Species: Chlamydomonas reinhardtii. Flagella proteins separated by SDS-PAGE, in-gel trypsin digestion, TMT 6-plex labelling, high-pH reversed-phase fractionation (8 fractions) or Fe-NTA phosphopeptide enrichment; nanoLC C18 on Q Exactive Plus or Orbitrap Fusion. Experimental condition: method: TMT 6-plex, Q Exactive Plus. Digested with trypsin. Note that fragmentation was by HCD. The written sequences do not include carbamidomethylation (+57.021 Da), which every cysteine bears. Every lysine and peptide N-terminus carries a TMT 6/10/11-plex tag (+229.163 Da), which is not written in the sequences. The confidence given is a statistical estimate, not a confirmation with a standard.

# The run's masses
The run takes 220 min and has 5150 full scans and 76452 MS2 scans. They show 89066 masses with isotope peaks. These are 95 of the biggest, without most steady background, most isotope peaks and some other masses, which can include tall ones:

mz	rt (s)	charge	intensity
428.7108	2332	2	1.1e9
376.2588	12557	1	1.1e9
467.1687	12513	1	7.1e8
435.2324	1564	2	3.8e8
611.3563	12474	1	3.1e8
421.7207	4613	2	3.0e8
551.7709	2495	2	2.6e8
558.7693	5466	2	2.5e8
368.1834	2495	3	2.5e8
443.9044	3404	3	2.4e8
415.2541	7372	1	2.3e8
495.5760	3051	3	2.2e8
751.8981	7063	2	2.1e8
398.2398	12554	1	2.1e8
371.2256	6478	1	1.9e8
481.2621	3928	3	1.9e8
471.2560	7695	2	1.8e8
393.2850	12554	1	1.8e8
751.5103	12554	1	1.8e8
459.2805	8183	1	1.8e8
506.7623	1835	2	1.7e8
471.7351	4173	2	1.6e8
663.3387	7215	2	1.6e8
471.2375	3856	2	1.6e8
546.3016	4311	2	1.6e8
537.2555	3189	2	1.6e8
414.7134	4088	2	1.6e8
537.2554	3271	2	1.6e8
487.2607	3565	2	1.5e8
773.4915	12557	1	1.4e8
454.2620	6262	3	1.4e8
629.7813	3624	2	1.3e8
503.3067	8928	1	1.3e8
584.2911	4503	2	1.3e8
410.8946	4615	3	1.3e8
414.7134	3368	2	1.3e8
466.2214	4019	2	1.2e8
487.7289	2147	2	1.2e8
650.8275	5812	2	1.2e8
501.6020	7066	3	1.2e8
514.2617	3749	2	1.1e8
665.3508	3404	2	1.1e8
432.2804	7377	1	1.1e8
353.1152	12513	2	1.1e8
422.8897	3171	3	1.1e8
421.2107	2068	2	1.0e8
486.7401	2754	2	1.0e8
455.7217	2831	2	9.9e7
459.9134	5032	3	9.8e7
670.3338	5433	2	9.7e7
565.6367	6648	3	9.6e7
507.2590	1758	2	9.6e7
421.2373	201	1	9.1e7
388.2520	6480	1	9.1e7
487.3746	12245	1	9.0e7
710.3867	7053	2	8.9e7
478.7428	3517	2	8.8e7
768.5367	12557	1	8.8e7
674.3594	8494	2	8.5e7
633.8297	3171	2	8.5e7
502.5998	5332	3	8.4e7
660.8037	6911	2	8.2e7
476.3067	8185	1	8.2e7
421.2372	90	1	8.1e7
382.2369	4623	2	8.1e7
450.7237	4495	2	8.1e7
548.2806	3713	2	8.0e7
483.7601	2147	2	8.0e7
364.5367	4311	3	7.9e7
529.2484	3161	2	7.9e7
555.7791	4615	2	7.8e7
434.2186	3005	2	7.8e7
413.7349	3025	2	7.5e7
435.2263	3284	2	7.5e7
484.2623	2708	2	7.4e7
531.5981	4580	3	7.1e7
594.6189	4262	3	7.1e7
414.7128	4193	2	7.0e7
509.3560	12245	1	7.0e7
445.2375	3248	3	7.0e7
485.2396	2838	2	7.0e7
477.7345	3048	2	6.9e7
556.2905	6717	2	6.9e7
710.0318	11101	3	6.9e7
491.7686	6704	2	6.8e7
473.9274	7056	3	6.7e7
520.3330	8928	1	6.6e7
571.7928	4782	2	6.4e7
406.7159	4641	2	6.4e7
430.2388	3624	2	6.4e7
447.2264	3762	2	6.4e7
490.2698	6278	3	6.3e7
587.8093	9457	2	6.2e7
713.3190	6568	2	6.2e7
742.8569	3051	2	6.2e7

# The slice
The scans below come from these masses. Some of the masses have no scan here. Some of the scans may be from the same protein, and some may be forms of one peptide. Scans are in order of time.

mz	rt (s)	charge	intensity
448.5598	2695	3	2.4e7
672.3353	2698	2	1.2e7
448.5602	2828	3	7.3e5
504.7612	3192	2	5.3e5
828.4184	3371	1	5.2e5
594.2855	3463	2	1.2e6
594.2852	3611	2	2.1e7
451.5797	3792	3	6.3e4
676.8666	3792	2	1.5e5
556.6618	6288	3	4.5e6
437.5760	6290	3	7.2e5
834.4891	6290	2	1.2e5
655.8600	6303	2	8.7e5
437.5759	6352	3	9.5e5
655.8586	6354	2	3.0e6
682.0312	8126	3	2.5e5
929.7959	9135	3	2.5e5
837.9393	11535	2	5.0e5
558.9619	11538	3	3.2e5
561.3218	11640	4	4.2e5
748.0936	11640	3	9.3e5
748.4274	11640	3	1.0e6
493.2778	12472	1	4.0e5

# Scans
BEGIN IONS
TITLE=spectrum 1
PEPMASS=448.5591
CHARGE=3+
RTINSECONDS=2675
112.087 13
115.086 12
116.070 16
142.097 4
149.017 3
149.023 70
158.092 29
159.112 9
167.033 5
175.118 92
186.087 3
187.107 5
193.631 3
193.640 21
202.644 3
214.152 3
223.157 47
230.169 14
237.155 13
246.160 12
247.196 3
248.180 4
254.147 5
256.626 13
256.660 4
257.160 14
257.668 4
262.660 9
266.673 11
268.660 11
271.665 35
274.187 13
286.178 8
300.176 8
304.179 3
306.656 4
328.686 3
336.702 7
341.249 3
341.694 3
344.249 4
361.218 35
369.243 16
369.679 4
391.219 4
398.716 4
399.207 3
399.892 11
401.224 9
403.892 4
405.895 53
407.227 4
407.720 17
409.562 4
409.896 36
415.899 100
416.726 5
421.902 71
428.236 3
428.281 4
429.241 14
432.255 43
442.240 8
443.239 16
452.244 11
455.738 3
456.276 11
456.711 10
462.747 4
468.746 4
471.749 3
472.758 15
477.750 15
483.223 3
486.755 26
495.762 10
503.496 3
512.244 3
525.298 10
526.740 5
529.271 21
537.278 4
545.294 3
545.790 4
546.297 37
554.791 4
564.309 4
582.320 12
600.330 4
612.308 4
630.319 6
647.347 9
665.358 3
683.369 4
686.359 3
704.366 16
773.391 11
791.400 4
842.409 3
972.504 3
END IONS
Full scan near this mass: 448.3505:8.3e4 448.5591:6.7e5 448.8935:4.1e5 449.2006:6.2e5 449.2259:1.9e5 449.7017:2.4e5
Ions assigned: {"175.118": "y1", "274.187": "y2", "361.218": "y3", "432.255": "y4", "546.297": "y5", "647.347": "y6", "704.366": "y7", "193.640": "b1 2+", "237.155": "b2 2+", "456.711": "b6 2+", "158.092": "y1-NH3", "257.160": "y2-NH3", "529.271": "y5-NH3", "630.319": "y6-NH3", "686.359": "y7-H2O", "773.391": "y8-H3PO4", "456.276": "b2-NH3", "271.665": "b3-H3PO4 2+", "300.176": "b4-H3PO4 2+", "407.720": "b6-H3PO4 2+", "443.239": "b7-H3PO4 2+", "483.223": "b7-H2O 2+", "972.504": "b8-H3PO4", "486.755": "b8-H3PO4 2+", "526.740": "b8-H2O 2+", "612.308": "a3", "415.899": "precursor-H3PO4 3+", "159.112": "int(SV-CO)", "186.087": "int(NA)", "187.107": "int(SV)", "112.087": "R-NH3 immonium", "230.169": "intact tag"}
Proposed sequence: RSS(ph)GTNASVR
Reliability: probable
Other contenders: RS(ph)SGTNASVR (unlikely)
Too few site-determining ions to place the modification firmly.
From: Uncharacterized protein (CHLRE_10g450450v5, A0A2K3DB52)

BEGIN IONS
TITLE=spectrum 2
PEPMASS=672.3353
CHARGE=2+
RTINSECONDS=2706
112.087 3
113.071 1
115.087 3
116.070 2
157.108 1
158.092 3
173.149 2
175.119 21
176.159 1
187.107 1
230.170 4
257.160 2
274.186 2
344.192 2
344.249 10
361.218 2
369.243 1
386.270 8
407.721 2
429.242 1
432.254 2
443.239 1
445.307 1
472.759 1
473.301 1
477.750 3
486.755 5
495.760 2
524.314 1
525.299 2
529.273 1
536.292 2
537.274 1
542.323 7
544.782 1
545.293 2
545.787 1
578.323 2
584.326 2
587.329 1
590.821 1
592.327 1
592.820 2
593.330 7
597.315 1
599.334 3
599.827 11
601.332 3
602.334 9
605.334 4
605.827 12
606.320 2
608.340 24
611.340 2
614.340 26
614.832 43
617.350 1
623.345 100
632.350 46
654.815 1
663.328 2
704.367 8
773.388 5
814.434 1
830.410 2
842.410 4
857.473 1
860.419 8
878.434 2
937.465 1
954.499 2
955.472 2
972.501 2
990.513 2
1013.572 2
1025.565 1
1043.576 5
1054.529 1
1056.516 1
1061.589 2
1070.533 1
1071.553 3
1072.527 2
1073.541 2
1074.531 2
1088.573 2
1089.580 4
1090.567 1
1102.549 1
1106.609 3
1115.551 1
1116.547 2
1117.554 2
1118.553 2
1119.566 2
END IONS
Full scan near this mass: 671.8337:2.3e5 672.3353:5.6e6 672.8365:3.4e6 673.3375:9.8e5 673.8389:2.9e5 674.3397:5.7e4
Same neutral mass as scan 1, at another charge. Recurring here: that scan's y1, y2, y3, y4 and y7.
Ions assigned: {"175.119": "y1", "274.186": "y2", "361.218": "y3", "432.254": "y4", "704.367": "y7", "386.270": "b1", "473.301": "b2", "157.108": "y1-H2O", "158.092": "y1-NH3", "257.160": "y2-NH3", "344.192": "y3-NH3", "529.273": "y5-NH3", "773.388": "y8-H3PO4", "860.419": "y9-H3PO4", "542.323": "b3-H3PO4", "814.434": "b6-H3PO4", "407.721": "b6-H3PO4 2+", "443.239": "b7-H3PO4 2+", "972.501": "b8-H3PO4", "486.755": "b8-H3PO4 2+", "536.292": "b9-H3PO4 2+", "445.307": "a2", "623.345": "precursor-H3PO4 2+", "663.328": "precursor-H2O 2+", "112.087": "R-NH3 immonium", "230.170": "intact tag"}
Proposed sequence: RSS(ph)GTNASVR
Reliability: probable
Other contenders: -
From: Uncharacterized protein (CHLRE_10g450450v5, A0A2K3DB52)

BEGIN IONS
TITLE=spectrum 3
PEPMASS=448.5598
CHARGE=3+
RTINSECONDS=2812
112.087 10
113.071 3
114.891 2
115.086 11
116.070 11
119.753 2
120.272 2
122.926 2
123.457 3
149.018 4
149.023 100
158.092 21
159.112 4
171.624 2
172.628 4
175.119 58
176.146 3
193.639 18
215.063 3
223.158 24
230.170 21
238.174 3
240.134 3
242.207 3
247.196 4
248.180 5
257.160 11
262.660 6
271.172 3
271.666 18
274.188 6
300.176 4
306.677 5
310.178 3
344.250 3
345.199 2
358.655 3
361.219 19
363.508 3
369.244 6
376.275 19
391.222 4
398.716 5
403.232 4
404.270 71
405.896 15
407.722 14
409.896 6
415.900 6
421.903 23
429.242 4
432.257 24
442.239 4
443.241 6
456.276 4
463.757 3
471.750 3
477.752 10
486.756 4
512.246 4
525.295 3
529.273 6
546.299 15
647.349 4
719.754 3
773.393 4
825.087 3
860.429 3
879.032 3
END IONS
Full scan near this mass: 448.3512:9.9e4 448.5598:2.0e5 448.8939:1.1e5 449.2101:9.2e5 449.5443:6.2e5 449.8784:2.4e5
Same neutral mass as scan 2, at another charge, but 2 min later. Shared peaks include scan 2's y1, y2, y3 and y4.
Ions assigned: {"175.119": "y1", "274.188": "y2", "361.219": "y3", "432.257": "y4", "546.299": "y5", "647.349": "y6", "193.639": "b1 2+", "158.092": "y1-NH3", "257.160": "y2-NH3", "529.273": "y5-NH3", "773.393": "y8-H3PO4", "860.429": "y9-H3PO4", "456.276": "b2-NH3", "271.666": "b3-H3PO4 2+", "300.176": "b4-H3PO4 2+", "407.722": "b6-H3PO4 2+", "443.241": "b7-H3PO4 2+", "486.756": "b8-H3PO4 2+", "415.900": "precursor-H3PO4 3+", "112.087": "R-NH3 immonium", "230.170": "intact tag"}
Proposed sequence: RSS(ph)GTNASVR
Reliability: probable
Other contenders: RS(ph)SGTNASVR (unlikely)
Too few site-determining ions to place the modification firmly.
From: Uncharacterized protein (CHLRE_10g450450v5, A0A2K3DB52)

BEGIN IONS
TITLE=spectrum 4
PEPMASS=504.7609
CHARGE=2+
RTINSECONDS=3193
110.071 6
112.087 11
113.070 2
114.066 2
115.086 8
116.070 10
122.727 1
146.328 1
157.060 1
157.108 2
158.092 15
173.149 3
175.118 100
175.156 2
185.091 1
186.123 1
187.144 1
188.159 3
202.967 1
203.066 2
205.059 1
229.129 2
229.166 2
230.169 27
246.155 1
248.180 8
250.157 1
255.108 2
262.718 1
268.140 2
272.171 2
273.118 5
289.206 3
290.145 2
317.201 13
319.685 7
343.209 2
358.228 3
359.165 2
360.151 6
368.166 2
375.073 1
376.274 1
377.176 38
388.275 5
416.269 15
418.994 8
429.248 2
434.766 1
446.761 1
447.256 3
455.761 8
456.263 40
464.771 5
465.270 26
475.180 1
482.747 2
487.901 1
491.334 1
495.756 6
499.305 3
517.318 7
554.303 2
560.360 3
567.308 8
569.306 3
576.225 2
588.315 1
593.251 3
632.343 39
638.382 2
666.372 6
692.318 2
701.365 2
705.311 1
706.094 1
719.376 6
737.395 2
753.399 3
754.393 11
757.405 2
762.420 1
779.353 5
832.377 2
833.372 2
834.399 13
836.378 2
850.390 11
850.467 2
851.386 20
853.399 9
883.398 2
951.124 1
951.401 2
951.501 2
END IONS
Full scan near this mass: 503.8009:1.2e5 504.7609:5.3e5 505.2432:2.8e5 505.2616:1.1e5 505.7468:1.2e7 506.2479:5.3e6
Ions assigned: {"175.118": "y1", "290.145": "y2", "377.176": "y3", "593.251": "y5", "692.318": "y6", "317.201": "b1", "416.269": "b2", "517.318": "b3", "632.343": "b4", "719.376": "b5", "834.399": "b6", "157.108": "y1-H2O", "158.092": "y1-NH3", "273.118": "y2-NH3", "359.165": "y3-H2O", "360.151": "y3-NH3", "475.180": "y4-NH3", "576.225": "y5-NH3", "499.305": "b3-H2O", "701.365": "b5-H2O", "289.206": "a1", "388.275": "a2", "495.756": "precursor-H2O 2+", "203.066": "int(DS)", "112.087": "R-NH3 immonium", "230.169": "intact tag"}
Proposed sequence: SVTDSDR
Reliability: confident
Other contenders: -
From: Uncharacterized protein (CHLRE_10g450450v5, A0A2K3DB52)

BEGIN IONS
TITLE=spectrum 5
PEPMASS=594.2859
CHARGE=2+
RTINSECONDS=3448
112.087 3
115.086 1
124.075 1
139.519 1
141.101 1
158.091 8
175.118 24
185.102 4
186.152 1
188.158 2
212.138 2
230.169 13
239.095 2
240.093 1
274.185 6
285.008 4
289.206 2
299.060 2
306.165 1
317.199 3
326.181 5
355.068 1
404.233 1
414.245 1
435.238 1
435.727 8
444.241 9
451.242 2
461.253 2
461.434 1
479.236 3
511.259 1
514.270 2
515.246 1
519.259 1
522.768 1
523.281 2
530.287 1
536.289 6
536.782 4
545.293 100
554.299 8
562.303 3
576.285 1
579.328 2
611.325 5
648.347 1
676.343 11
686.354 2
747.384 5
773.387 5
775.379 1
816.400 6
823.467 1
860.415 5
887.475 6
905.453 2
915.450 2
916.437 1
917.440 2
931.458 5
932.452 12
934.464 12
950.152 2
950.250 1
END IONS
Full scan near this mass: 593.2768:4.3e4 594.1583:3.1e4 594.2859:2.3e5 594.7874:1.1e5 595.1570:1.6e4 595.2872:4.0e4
Compared with scan 2, the neutral mass is about 156.10 Da lighter. Recurring here: scan 2's y1 and y2. Moved by the same mass: scan 2's b2 to 317.199 (b1 here).
Ions assigned: {"175.118": "y1", "274.185": "y2", "317.199": "b1", "404.233": "b2", "461.253": "b3", "562.303": "b4", "676.343": "b5", "747.384": "b6", "158.091": "y1-NH3", "414.245": "y4-H3PO4", "686.354": "y7-H3PO4", "773.387": "y8-H3PO4", "816.400": "b7-H3PO4", "289.206": "a1", "648.347": "a5", "545.293": "precursor-H3PO4 2+", "112.087": "R-NH3 immonium", "230.169": "intact tag"}
Proposed sequence: SSGTNAS(ph)VR
Reliability: confident
Other contenders: -
From: Uncharacterized protein (CHLRE_10g450450v5, A0A2K3DB52)

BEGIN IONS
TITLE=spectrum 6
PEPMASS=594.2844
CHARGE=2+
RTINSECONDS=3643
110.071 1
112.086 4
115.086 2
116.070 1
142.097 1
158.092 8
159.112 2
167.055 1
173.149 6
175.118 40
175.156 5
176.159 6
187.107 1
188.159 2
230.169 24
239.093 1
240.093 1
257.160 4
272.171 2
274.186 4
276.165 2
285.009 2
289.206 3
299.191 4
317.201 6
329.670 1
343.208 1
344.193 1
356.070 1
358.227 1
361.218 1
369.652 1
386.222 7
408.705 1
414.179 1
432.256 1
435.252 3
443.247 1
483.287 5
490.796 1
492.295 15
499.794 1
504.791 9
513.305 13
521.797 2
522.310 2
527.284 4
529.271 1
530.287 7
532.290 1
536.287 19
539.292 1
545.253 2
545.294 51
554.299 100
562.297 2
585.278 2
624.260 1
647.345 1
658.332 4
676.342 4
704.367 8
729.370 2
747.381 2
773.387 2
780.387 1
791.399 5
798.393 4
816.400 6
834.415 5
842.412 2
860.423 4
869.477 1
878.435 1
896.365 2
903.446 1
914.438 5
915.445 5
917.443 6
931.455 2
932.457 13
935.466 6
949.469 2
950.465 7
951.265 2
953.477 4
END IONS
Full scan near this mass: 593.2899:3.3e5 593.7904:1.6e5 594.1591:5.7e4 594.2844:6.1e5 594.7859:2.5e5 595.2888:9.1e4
Compared with scan 1, this peptide measures about 156.10 Da lighter. Shared peaks include that scan's y1, y2, y3, y4, y6 and y7.
Ions assigned: {"175.118": "y1", "274.186": "y2", "361.218": "y3", "432.256": "y4", "647.345": "y6", "704.367": "y7", "791.399": "y8", "158.092": "y1-NH3", "257.160": "y2-NH3", "343.208": "y3-H2O", "344.193": "y3-NH3", "529.271": "y5-NH3", "773.387": "y8-H2O", "386.222": "b2-H3PO4", "443.247": "b3-H3PO4", "624.260": "b4-H2O", "658.332": "b5-H3PO4", "729.370": "b6-H3PO4", "816.400": "b7-H3PO4", "896.365": "b7-H2O", "545.294": "precursor-H3PO4 2+", "585.278": "precursor-H2O 2+", "112.086": "R-NH3 immonium", "230.169": "intact tag"}
Proposed sequence: S(ph)SGTNASVR
Reliability: likely
Other contenders: SS(ph)GTNASVR (unlikely)
Too few site-determining ions to place the modification firmly.
From: Uncharacterized protein (CHLRE_10g450450v5, A0A2K3DB52)

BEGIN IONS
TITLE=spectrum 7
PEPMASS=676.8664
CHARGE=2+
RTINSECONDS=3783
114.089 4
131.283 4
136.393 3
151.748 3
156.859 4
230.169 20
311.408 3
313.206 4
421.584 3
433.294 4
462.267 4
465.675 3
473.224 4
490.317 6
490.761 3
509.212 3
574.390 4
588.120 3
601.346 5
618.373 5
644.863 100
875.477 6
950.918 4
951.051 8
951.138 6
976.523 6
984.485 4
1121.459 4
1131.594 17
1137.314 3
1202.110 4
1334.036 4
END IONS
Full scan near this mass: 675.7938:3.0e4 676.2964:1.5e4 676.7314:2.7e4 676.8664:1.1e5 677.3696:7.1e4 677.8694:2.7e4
Ions assigned: {"433.294": "y2", "490.317": "y3", "618.373": "y4", "875.477": "y6", "976.523": "y7", "601.346": "y4-NH3", "644.863": "precursor-CH4SO 2+", "230.169": "intact tag"}
Proposed sequence: M(ox)TQEQGGK
Reliability: probable
Other contenders: -
From: Uncharacterized protein (CHLRE_10g450450v5, A0A2K3DB52)

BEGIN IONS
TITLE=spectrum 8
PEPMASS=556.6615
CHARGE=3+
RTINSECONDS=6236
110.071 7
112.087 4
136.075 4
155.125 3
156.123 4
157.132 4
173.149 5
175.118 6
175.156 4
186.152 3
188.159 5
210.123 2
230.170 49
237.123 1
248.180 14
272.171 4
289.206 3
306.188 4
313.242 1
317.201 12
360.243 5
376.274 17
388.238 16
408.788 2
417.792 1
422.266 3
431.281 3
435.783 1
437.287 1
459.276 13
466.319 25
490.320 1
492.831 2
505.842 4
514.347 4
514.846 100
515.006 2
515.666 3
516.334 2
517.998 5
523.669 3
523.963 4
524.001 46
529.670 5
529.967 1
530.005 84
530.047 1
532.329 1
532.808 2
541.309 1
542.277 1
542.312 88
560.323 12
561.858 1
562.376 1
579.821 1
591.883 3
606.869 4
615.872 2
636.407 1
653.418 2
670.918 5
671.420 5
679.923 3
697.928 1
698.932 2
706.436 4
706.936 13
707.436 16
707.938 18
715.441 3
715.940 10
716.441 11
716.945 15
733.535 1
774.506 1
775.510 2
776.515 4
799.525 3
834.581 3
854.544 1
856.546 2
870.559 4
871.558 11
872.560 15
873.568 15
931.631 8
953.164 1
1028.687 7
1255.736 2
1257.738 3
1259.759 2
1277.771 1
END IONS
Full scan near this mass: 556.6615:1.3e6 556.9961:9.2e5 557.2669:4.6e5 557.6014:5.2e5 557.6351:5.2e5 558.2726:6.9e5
Ions assigned: {"376.274": "y1", "733.535": "y2", "834.581": "y3", "417.792": "y3 2+", "931.631": "y4", "466.319": "y4 2+", "1028.687": "y5", "514.846": "y5 2+", "317.201": "b1", "388.238": "b2", "459.276": "b3", "408.788": "y3-H2O 2+", "505.842": "y5-H2O 2+", "591.883": "y7-H3PO4 2+", "542.312": "b4-H3PO4", "289.206": "a1", "360.243": "a2", "431.281": "a3", "524.001": "precursor-H3PO4 3+", "653.418": "int(PPTK)", "230.170": "intact tag"}
Proposed sequence: SAAT(ph)PPTKK
Reliability: confident
Other contenders: -
From: Uncharacterized protein (CHLRE_10g450450v5, A0A2K3DB52)

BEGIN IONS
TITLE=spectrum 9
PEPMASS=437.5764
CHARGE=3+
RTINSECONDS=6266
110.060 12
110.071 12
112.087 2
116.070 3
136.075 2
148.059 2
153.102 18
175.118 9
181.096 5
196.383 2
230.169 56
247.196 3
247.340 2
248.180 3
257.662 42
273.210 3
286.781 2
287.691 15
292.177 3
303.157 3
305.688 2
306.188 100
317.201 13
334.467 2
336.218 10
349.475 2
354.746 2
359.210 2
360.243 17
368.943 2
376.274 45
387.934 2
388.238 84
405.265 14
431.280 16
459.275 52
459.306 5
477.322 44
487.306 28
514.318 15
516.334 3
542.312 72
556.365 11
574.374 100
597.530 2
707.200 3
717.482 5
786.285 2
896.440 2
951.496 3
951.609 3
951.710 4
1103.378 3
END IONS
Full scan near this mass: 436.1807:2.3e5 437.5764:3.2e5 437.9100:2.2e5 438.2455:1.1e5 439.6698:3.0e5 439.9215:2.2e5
Compared with scan 8, the neutral mass is about 357.26 Da lighter. The peaks in common include that scan's b1, b2, b3 and y1. Moved by the same mass, divided by the ion's charge: that scan's y3 to 477.322 (y2 here), y4 to 574.374 (y3 here), y4 2+ to 287.691 (y3 2+ here), y5 2+ to 336.218 (y4 2+ here).
Ions assigned: {"376.274": "y1", "477.322": "y2", "574.374": "y3", "287.691": "y3 2+", "336.218": "y4 2+", "317.201": "b1", "388.238": "b2", "459.275": "b3", "459.306": "y2-H2O", "556.365": "y3-H2O", "542.312": "b4-H3PO4", "360.243": "a2", "431.280": "a3", "230.169": "intact tag"}
Proposed sequence: SAAT(ph)PPTK
Reliability: confident
Other contenders: -
From: Uncharacterized protein (CHLRE_10g450450v5, A0A2K3DB52)

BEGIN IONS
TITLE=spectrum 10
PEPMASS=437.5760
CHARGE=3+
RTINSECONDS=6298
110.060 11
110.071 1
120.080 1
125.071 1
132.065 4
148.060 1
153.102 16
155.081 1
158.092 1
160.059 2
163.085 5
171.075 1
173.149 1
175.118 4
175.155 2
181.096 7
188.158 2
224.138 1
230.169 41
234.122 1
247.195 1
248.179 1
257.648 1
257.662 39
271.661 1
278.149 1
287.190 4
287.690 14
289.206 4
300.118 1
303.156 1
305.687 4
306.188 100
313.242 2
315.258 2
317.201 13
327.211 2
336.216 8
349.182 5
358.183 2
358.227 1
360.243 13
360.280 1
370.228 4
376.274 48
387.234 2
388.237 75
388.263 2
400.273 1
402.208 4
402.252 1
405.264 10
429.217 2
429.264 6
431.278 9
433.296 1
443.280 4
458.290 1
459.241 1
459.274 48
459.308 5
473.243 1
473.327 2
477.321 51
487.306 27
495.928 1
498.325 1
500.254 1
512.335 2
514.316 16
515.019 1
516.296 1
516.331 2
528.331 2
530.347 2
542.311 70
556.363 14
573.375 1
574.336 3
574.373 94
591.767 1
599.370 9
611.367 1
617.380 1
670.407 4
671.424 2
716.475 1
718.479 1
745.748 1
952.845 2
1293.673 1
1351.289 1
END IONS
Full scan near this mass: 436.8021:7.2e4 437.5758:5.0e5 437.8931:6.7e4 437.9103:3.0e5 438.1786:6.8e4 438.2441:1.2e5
Same precursor as scan 9. Shared peaks include scan 9's b1, b2, b3, y1, y2, y3, y3 2+ and y4 2+.
Ions assigned: {"376.274": "y1", "477.321": "y2", "574.373": "y3", "287.690": "y3 2+", "671.424": "y4", "336.216": "y4 2+", "317.201": "b1", "388.237": "b2", "459.274": "b3", "459.308": "y2-H2O", "556.363": "y3-H2O", "327.211": "y4-H2O 2+", "370.228": "b2-H2O", "542.311": "b4-H3PO4", "289.206": "a1", "360.243": "a2", "431.278": "a3", "230.169": "intact tag"}
Proposed sequence: SAAT(ph)PPTK
Reliability: confident
Other contenders: -
From: Uncharacterized protein (CHLRE_10g450450v5, A0A2K3DB52)

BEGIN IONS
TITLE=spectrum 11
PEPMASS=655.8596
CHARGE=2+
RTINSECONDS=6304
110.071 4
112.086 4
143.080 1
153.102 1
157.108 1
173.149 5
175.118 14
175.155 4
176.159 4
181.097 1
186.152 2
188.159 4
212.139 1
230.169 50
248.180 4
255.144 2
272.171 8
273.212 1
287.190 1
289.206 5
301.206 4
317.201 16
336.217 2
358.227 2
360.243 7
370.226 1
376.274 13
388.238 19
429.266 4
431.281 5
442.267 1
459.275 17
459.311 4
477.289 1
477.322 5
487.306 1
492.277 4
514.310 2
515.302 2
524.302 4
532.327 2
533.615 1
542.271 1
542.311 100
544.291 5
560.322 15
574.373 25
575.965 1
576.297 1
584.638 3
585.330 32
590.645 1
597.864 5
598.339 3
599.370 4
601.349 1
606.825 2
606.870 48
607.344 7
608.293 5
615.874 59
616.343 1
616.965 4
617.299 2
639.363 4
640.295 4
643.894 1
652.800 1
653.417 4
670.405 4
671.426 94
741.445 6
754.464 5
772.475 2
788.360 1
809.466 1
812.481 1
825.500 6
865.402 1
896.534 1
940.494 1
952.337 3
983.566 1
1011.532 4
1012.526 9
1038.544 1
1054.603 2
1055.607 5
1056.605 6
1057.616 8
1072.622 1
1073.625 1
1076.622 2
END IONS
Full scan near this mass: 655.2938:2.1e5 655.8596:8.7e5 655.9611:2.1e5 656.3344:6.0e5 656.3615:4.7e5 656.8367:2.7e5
The same neutral mass as scan 10, at another charge and at about the same time. Shared peaks include scan 10's b1, b2, b3, y1, y2, y3, y4 and y4 2+.
Ions assigned: {"376.274": "y1", "477.322": "y2", "574.373": "y3", "671.426": "y4", "336.217": "y4 2+", "317.201": "b1", "388.238": "b2", "459.275": "b3", "459.311": "y2-H2O", "653.417": "y4-H2O", "754.464": "y5-H3PO4", "825.500": "y6-H3PO4", "896.534": "y7-H3PO4", "370.226": "b2-H2O", "542.311": "b4-H3PO4", "639.363": "b5-H3PO4", "289.206": "a1", "360.243": "a2", "431.281": "a3", "606.870": "precursor-H3PO4 2+", "143.080": "int(AA)", "230.169": "intact tag"}
Proposed sequence: SAAT(ph)PPTK
Reliability: confident
Other contenders: -
From: Uncharacterized protein (CHLRE_10g450450v5, A0A2K3DB52)

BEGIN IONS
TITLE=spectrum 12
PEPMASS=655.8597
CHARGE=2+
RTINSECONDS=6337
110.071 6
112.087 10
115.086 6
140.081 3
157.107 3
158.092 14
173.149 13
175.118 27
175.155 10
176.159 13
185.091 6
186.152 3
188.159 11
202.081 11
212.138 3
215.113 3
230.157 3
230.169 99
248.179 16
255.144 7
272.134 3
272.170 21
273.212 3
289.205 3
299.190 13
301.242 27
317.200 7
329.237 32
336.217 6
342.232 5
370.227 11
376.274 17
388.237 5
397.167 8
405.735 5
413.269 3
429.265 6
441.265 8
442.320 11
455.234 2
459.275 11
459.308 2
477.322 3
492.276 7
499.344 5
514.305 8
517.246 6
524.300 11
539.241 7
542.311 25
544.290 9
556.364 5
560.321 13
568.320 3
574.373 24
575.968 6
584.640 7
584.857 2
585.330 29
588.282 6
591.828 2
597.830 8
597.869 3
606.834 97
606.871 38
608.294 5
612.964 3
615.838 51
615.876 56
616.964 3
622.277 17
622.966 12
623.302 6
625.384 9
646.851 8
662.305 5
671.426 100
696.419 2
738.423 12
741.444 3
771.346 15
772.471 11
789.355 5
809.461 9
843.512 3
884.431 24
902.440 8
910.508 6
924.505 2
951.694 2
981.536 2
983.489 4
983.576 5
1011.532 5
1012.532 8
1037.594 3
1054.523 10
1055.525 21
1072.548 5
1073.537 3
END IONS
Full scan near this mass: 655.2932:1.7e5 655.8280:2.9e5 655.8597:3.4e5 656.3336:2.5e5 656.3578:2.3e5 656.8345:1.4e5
Same precursor as scan 11. A modification may sit on another residue here, which would move the fragments between the two sites. The peaks in common include scan 11's y1, y2, y3, y4 and y4 2+.
Ions assigned: {"376.274": "y1", "477.322": "y2", "574.373": "y3", "671.426": "y4", "336.217": "y4 2+", "772.471": "y5", "843.512": "y6", "397.167": "b1", "539.241": "b3", "459.308": "y2-H2O", "556.364": "y3-H2O", "370.227": "b2-H3PO4", "441.265": "b3-H3PO4", "542.311": "b4-H3PO4", "622.277": "b4-H2O", "606.871": "precursor-H3PO4 2+", "646.851": "precursor-H2O 2+", "230.169": "intact tag"}
Proposed sequence: S(ph)AATPPTK
Reliability: confident
Other contenders: -
From: Uncharacterized protein (CHLRE_10g450450v5, A0A2K3DB52)

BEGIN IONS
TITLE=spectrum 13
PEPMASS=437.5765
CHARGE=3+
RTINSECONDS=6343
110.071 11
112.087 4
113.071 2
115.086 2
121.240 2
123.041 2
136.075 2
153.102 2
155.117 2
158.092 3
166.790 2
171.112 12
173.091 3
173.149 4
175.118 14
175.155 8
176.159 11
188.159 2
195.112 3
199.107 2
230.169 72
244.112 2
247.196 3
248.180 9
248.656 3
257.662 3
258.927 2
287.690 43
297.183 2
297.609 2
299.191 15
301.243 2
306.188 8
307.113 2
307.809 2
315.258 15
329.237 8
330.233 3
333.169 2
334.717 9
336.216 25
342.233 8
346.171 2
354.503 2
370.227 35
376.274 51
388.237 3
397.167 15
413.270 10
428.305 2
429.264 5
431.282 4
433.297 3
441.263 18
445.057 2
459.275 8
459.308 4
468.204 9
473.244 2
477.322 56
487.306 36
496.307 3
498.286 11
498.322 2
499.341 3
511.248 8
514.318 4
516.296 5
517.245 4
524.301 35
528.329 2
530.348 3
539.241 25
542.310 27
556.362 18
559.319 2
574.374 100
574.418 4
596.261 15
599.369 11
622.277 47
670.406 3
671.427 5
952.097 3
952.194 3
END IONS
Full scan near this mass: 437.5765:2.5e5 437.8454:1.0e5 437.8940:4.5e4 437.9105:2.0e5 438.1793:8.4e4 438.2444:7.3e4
The same precursor as scan 9. A modification may sit on another residue here, which would move the fragments between the two sites. Shared peaks include scan 9's y1, y2, y3, y3 2+ and y4 2+.
Ions assigned: {"376.274": "y1", "477.322": "y2", "574.374": "y3", "287.690": "y3 2+", "671.427": "y4", "336.216": "y4 2+", "397.167": "b1", "468.204": "b2", "539.241": "b3", "459.308": "y2-H2O", "556.362": "y3-H2O", "370.227": "b2-H3PO4", "441.263": "b3-H3PO4", "542.310": "b4-H3PO4", "622.277": "b4-H2O", "511.248": "a3", "171.112": "int(TP-CO)", "173.091": "int(AT)", "195.112": "int(PP)", "199.107": "int(TP)", "230.169": "intact tag"}
Proposed sequence: S(ph)AATPPTK
Reliability: confident
Other contenders: -
From: Uncharacterized protein (CHLRE_10g450450v5, A0A2K3DB52)

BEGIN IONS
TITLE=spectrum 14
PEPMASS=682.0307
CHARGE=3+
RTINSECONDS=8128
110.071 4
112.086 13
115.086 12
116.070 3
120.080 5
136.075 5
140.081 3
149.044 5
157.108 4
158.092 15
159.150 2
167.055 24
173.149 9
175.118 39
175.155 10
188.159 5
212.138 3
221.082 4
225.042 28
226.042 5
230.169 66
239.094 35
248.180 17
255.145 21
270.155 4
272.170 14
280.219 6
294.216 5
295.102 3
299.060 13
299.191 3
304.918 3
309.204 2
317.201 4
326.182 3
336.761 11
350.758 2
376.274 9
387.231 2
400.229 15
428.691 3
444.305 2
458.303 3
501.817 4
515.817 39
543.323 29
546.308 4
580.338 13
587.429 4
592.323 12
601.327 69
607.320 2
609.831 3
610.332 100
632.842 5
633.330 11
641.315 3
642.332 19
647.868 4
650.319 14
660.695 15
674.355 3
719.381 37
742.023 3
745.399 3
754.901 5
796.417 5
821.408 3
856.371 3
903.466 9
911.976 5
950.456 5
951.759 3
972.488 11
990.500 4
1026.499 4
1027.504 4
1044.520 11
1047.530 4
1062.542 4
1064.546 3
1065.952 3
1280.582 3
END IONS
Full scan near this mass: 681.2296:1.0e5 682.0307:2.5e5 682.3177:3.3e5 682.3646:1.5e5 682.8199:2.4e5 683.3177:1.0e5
Ions assigned: {"175.118": "y1", "607.320": "y5", "587.429": "b1", "294.216": "b1 2+", "350.758": "b2 2+", "458.303": "b4 2+", "515.817": "b5 2+", "580.338": "b6 2+", "719.381": "b8 2+", "754.901": "b9 2+", "157.108": "y1-H2O", "158.092": "y1-NH3", "543.323": "y5-CH4SO", "821.408": "y7-CH4SO", "950.456": "y8-CH4SO", "660.695": "precursor-CH4SO 3+", "112.086": "R-NH3 immonium", "136.075": "Y immonium", "230.169": "intact tag"}
Proposed sequence: KISQDEYDAM(ox)ITR
Reliability: confident
Other contenders: -
From: Uncharacterized protein (CHLRE_10g450450v5, A0A2K3DB52)

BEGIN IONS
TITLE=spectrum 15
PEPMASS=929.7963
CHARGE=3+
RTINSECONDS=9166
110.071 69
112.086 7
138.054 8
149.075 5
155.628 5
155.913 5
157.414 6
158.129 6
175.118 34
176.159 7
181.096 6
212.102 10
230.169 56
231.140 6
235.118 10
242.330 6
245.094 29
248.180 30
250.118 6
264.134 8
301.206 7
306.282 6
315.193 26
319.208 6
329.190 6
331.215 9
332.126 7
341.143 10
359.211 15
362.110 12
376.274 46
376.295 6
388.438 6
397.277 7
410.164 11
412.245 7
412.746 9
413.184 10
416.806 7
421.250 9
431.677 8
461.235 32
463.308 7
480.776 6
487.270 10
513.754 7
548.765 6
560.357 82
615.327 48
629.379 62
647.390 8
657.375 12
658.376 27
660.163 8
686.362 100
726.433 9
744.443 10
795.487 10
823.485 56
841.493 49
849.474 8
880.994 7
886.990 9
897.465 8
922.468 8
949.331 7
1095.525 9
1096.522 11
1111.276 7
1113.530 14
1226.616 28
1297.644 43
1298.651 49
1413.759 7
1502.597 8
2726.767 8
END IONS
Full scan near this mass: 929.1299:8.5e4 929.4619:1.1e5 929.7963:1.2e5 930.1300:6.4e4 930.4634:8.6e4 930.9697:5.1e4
Ions assigned: {"376.274": "y1", "463.308": "y2", "560.357": "y3", "461.235": "y6 2+", "359.211": "b1", "487.270": "b2", "615.327": "b3", "686.362": "b4", "897.465": "b6", "1113.530": "b8", "1226.616": "b9", "1297.644": "b10", "629.379": "y4-H3PO4", "315.193": "y4-H3PO4 2+", "726.433": "y5-H3PO4", "823.485": "y6-H3PO4", "412.245": "y6-H3PO4 2+", "480.776": "y7-H3PO4 2+", "1095.525": "b8-H2O", "331.215": "a1", "212.102": "int(PN)", "235.118": "int(HP)", "245.094": "int(PM(ox))", "332.126": "int(PM(ox)S)", "341.143": "int(PNE)", "362.110": "int(PPS(ph))", "110.071": "H immonium", "230.169": "intact tag", "412.746": "y6-H3PO4 2+ isotope", "1096.522": "b8-H2O isotope", "1298.651": "b10 isotope"}
Proposed sequence: EQQAPNESLAPM(ox)SVHPPS(ph)PSK picked at isotope +2
Reliability: probable
Other contenders: EQQAPNESLAPM(ox)S(ph)VHPPSPSK picked at isotope +2 (unlikely)
Too few site-determining ions to place the modification firmly.
From: Uncharacterized protein (CHLRE_10g450450v5, A0A2K3DB52)

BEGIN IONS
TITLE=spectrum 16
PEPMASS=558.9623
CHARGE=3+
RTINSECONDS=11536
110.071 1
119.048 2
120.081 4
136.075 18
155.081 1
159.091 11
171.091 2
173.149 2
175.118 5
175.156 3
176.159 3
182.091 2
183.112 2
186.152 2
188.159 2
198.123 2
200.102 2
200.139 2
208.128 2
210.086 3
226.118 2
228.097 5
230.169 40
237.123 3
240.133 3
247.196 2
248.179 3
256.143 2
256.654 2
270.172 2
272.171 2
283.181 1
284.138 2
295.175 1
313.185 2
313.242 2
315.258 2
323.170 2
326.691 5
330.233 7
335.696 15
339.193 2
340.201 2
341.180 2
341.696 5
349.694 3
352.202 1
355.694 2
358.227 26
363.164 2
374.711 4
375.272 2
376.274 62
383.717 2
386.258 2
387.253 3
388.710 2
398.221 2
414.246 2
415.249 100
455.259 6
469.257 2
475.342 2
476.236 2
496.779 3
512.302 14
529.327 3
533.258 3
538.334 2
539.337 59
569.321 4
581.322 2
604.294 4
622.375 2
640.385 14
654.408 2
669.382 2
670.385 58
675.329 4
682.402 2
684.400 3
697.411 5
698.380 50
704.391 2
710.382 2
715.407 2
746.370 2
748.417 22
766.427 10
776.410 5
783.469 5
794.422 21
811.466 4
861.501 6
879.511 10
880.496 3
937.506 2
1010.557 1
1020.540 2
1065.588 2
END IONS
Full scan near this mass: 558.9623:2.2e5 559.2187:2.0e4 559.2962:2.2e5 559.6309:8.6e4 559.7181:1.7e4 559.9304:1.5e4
Ions assigned: {"376.274": "y1", "539.337": "y2", "270.172": "y2 2+", "640.385": "y3", "697.411": "y4", "358.227": "b1", "415.249": "b2", "512.302": "b3", "698.380": "b4", "811.466": "b5", "622.375": "y3-H2O", "340.201": "y4-H2O 2+", "766.427": "y5-H3PO4", "383.717": "y5-H3PO4 2+", "879.511": "y6-H3PO4", "1065.588": "y7-H3PO4", "398.221": "b2-NH3", "937.506": "b7-H3PO4", "330.233": "a1", "387.253": "a2", "670.385": "a4", "783.469": "a5", "155.081": "int(GP)", "256.143": "int(PW-CO)", "284.138": "int(PW)", "136.075": "Y immonium", "159.091": "W immonium", "230.169": "intact tag"}
Proposed sequence: QGPWLS(ph)GTYK
Reliability: confident
Other contenders: -
From: Uncharacterized protein (CHLRE_10g450450v5, A0A2K3DB52)

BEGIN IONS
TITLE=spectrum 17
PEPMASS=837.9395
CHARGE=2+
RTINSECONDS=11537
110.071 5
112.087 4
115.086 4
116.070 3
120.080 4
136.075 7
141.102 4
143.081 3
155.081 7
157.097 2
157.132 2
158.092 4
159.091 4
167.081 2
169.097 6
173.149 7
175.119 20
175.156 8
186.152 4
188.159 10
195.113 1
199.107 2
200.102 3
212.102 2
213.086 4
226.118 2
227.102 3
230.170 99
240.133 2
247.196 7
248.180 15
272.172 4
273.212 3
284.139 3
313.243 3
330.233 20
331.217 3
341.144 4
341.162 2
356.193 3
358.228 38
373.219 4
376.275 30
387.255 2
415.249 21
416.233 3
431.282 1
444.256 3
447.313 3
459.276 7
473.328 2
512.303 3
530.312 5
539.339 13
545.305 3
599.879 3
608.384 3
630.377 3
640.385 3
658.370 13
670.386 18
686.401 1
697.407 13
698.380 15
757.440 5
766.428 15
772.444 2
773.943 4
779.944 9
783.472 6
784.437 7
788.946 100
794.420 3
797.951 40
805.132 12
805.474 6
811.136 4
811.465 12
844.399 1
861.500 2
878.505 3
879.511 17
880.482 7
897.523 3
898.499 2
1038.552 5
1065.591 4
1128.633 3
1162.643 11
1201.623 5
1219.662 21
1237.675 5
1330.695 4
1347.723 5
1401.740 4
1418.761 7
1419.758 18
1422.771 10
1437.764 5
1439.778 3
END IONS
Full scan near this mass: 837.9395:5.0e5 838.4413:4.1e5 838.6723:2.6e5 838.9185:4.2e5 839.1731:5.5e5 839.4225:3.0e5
The same neutral mass as scan 16, at another charge and at about the same time. The peaks in common include that scan's b2, b3, b4, b5, y1, y2, y3 and y4.
Ions assigned: {"376.275": "y1", "539.339": "y2", "640.385": "y3", "697.407": "y4", "358.228": "b1", "415.249": "b2", "512.303": "b3", "698.380": "b4", "811.465": "b5", "766.428": "y5-H3PO4", "879.511": "y6-H3PO4", "1065.591": "y7-H3PO4", "1162.643": "y8-H3PO4", "1219.662": "y9-H3PO4", "880.482": "b6-H3PO4", "1038.552": "b8-H3PO4", "1201.623": "b9-H3PO4", "330.233": "a1", "387.255": "a2", "670.386": "a4", "783.472": "a5", "788.946": "precursor-H3PO4 2+", "155.081": "int(GP)", "284.139": "int(PW)", "341.162": "int(GPW)", "136.075": "Y immonium", "159.091": "W immonium", "230.170": "intact tag"}
Proposed sequence: QGPWLS(ph)GTYK
Reliability: confident
Other contenders: -
From: Uncharacterized protein (CHLRE_10g450450v5, A0A2K3DB52)

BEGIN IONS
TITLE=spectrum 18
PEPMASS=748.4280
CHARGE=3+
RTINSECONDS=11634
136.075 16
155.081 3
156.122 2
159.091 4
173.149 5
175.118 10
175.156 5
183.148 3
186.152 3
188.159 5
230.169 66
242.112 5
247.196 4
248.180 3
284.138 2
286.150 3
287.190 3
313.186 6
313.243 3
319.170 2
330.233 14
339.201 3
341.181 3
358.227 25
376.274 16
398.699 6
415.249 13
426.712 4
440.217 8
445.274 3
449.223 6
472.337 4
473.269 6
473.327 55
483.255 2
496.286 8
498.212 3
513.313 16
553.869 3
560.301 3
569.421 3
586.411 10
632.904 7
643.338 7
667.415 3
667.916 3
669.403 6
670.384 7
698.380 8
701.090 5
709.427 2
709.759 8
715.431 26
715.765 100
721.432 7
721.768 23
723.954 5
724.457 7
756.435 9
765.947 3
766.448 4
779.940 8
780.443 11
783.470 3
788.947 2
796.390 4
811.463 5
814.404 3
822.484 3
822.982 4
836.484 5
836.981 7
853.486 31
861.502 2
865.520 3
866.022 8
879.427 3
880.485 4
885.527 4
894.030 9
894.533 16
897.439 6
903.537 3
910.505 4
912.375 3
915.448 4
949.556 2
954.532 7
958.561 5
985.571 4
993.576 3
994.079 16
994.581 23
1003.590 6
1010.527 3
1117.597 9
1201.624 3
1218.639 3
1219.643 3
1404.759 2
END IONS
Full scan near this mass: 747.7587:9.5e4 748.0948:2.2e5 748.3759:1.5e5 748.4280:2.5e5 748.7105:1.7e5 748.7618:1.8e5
Ions assigned: {"376.274": "y1", "473.327": "y2", "586.411": "y3", "472.337": "y4 2+", "553.869": "y5 2+", "632.904": "y7 2+", "358.227": "b1", "415.249": "b2", "698.380": "b4", "811.463": "b5", "667.415": "y8-H3PO4 2+", "723.954": "y9-H3PO4 2+", "865.520": "y11-H3PO4 2+", "894.030": "y12-H3PO4 2+", "880.485": "b6-H3PO4", "1201.624": "b9-H3PO4", "779.940": "b10-H3PO4 2+", "836.484": "b11-H3PO4 2+", "330.233": "a1", "670.384": "a4", "783.470": "a5", "715.431": "precursor-H3PO4 3+", "136.075": "Y immonium", "159.091": "W immonium", "230.169": "intact tag", "667.916": "y8-H3PO4 2+ isotope", "715.765": "precursor-H3PO4 3+ isotope", "724.457": "y9-H3PO4 2+ isotope", "780.443": "b10-H3PO4 2+ isotope", "836.981": "b11-H3PO4 2+ isotope", "866.022": "y11-H3PO4 2+ isotope", "894.533": "y12-H3PO4 2+ isotope"}
Proposed sequence: QGPWLS(ph)GTYKLPK picked at isotope +1
Reliability: probable
Other contenders: -
From: Uncharacterized protein (CHLRE_10g450450v5, A0A2K3DB52)

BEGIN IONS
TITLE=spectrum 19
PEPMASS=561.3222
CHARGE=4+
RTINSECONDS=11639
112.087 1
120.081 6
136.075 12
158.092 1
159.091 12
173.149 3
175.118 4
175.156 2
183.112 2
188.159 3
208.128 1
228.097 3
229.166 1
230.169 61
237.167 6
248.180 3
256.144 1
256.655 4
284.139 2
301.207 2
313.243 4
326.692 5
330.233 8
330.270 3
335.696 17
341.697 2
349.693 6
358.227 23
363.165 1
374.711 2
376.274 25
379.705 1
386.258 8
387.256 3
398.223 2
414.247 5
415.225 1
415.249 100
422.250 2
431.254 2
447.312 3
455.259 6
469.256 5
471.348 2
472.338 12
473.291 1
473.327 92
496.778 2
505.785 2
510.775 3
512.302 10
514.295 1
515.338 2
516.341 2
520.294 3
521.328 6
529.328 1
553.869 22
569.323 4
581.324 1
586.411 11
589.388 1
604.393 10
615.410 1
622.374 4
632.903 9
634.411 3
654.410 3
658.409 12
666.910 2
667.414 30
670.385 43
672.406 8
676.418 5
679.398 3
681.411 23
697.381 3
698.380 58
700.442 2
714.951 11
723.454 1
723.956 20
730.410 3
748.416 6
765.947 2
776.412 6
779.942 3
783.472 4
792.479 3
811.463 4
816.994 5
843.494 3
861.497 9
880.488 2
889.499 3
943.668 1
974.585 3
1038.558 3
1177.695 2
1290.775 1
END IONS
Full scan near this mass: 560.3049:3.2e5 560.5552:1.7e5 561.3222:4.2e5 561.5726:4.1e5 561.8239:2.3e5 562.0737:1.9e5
Relative to scan 16, the neutral mass is about 567.39 Da heavier. The peaks in common include that scan's b1, b2, b3, b4, b5 and y1. Moved by the same mass, divided by the ion's charge: scan 16's y2 2+ to 553.869 (y5 2+ here).
Ions assigned: {"376.274": "y1", "473.327": "y2", "237.167": "y2 2+", "586.411": "y3", "943.668": "y4", "472.338": "y4 2+", "553.869": "y5 2+", "604.393": "y6 2+", "632.903": "y7 2+", "358.227": "b1", "415.249": "b2", "512.302": "b3", "698.380": "b4", "811.463": "b5", "667.414": "y8-H3PO4 2+", "723.956": "y9-H3PO4 2+", "816.994": "y10-H3PO4 2+", "398.223": "b2-NH3", "880.488": "b6-H3PO4", "1038.558": "b8-H3PO4", "779.942": "b10-H3PO4 2+", "330.233": "a1", "387.256": "a2", "670.385": "a4", "783.472": "a5", "256.144": "int(PW-CO)", "284.139": "int(PW)", "471.348": "int(KL)", "521.328": "int(YK)", "622.374": "int(TYK)", "634.411": "int(YKL)", "679.398": "int(GTYK)", "136.075": "Y immonium", "159.091": "W immonium", "230.169": "intact tag"}
Proposed sequence: QGPWLS(ph)GTYKLPK
Reliability: confident
Other contenders: -
From: Uncharacterized protein (CHLRE_10g450450v5, A0A2K3DB52)

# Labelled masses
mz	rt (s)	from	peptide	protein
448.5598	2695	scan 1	RSS(ph)GTNASVR (site uncertain)	Uncharacterized protein (A0A2K3DB52)
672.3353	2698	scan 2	RSS(ph)GTNASVR	Uncharacterized protein (A0A2K3DB52)
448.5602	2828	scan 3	RSS(ph)GTNASVR (site uncertain)	Uncharacterized protein (A0A2K3DB52)
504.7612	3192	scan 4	SVTDSDR	Uncharacterized protein (A0A2K3DB52)
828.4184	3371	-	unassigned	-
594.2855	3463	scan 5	SSGTNAS(ph)VR	Uncharacterized protein (A0A2K3DB52)
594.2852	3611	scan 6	S(ph)SGTNASVR (site uncertain)	Uncharacterized protein (A0A2K3DB52)
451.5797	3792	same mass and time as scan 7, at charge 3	M(ox)TQEQGGK	Uncharacterized protein (A0A2K3DB52)
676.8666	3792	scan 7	M(ox)TQEQGGK	Uncharacterized protein (A0A2K3DB52)
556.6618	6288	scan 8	SAAT(ph)PPTKK	Uncharacterized protein (A0A2K3DB52)
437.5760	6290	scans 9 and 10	SAAT(ph)PPTK	Uncharacterized protein (A0A2K3DB52)
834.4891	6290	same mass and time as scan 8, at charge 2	SAAT(ph)PPTKK	Uncharacterized protein (A0A2K3DB52)
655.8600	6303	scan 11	SAAT(ph)PPTK	Uncharacterized protein (A0A2K3DB52)
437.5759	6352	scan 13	S(ph)AATPPTK	Uncharacterized protein (A0A2K3DB52)
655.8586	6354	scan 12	S(ph)AATPPTK	Uncharacterized protein (A0A2K3DB52)
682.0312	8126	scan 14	KISQDEYDAM(ox)ITR	Uncharacterized protein (A0A2K3DB52)
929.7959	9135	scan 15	EQQAPNESLAPM(ox)SVHPPS(ph)PSK picked at isotope +2 (site uncertain)	Uncharacterized protein (A0A2K3DB52)
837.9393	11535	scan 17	QGPWLS(ph)GTYK	Uncharacterized protein (A0A2K3DB52)
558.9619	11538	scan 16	QGPWLS(ph)GTYK	Uncharacterized protein (A0A2K3DB52)
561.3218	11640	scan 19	QGPWLS(ph)GTYKLPK	Uncharacterized protein (A0A2K3DB52)
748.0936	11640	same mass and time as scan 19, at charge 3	QGPWLS(ph)GTYKLPK	Uncharacterized protein (A0A2K3DB52)
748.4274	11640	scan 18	QGPWLS(ph)GTYKLPK picked at isotope +1	Uncharacterized protein (A0A2K3DB52)
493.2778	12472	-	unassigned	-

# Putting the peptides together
- Scans 1, 2, 3, 4, 5, 6, 7, 8, 9, 10, 11, 12, 13, 14, 15, 16, 17, 18 and 19: 10 peptides of Uncharacterized protein (CHLRE_10g450450v5, A0A2K3DB52). These scans cover residues 335-374, 377-389, 414-421, 435-447 and 455-461 of its 524 residues.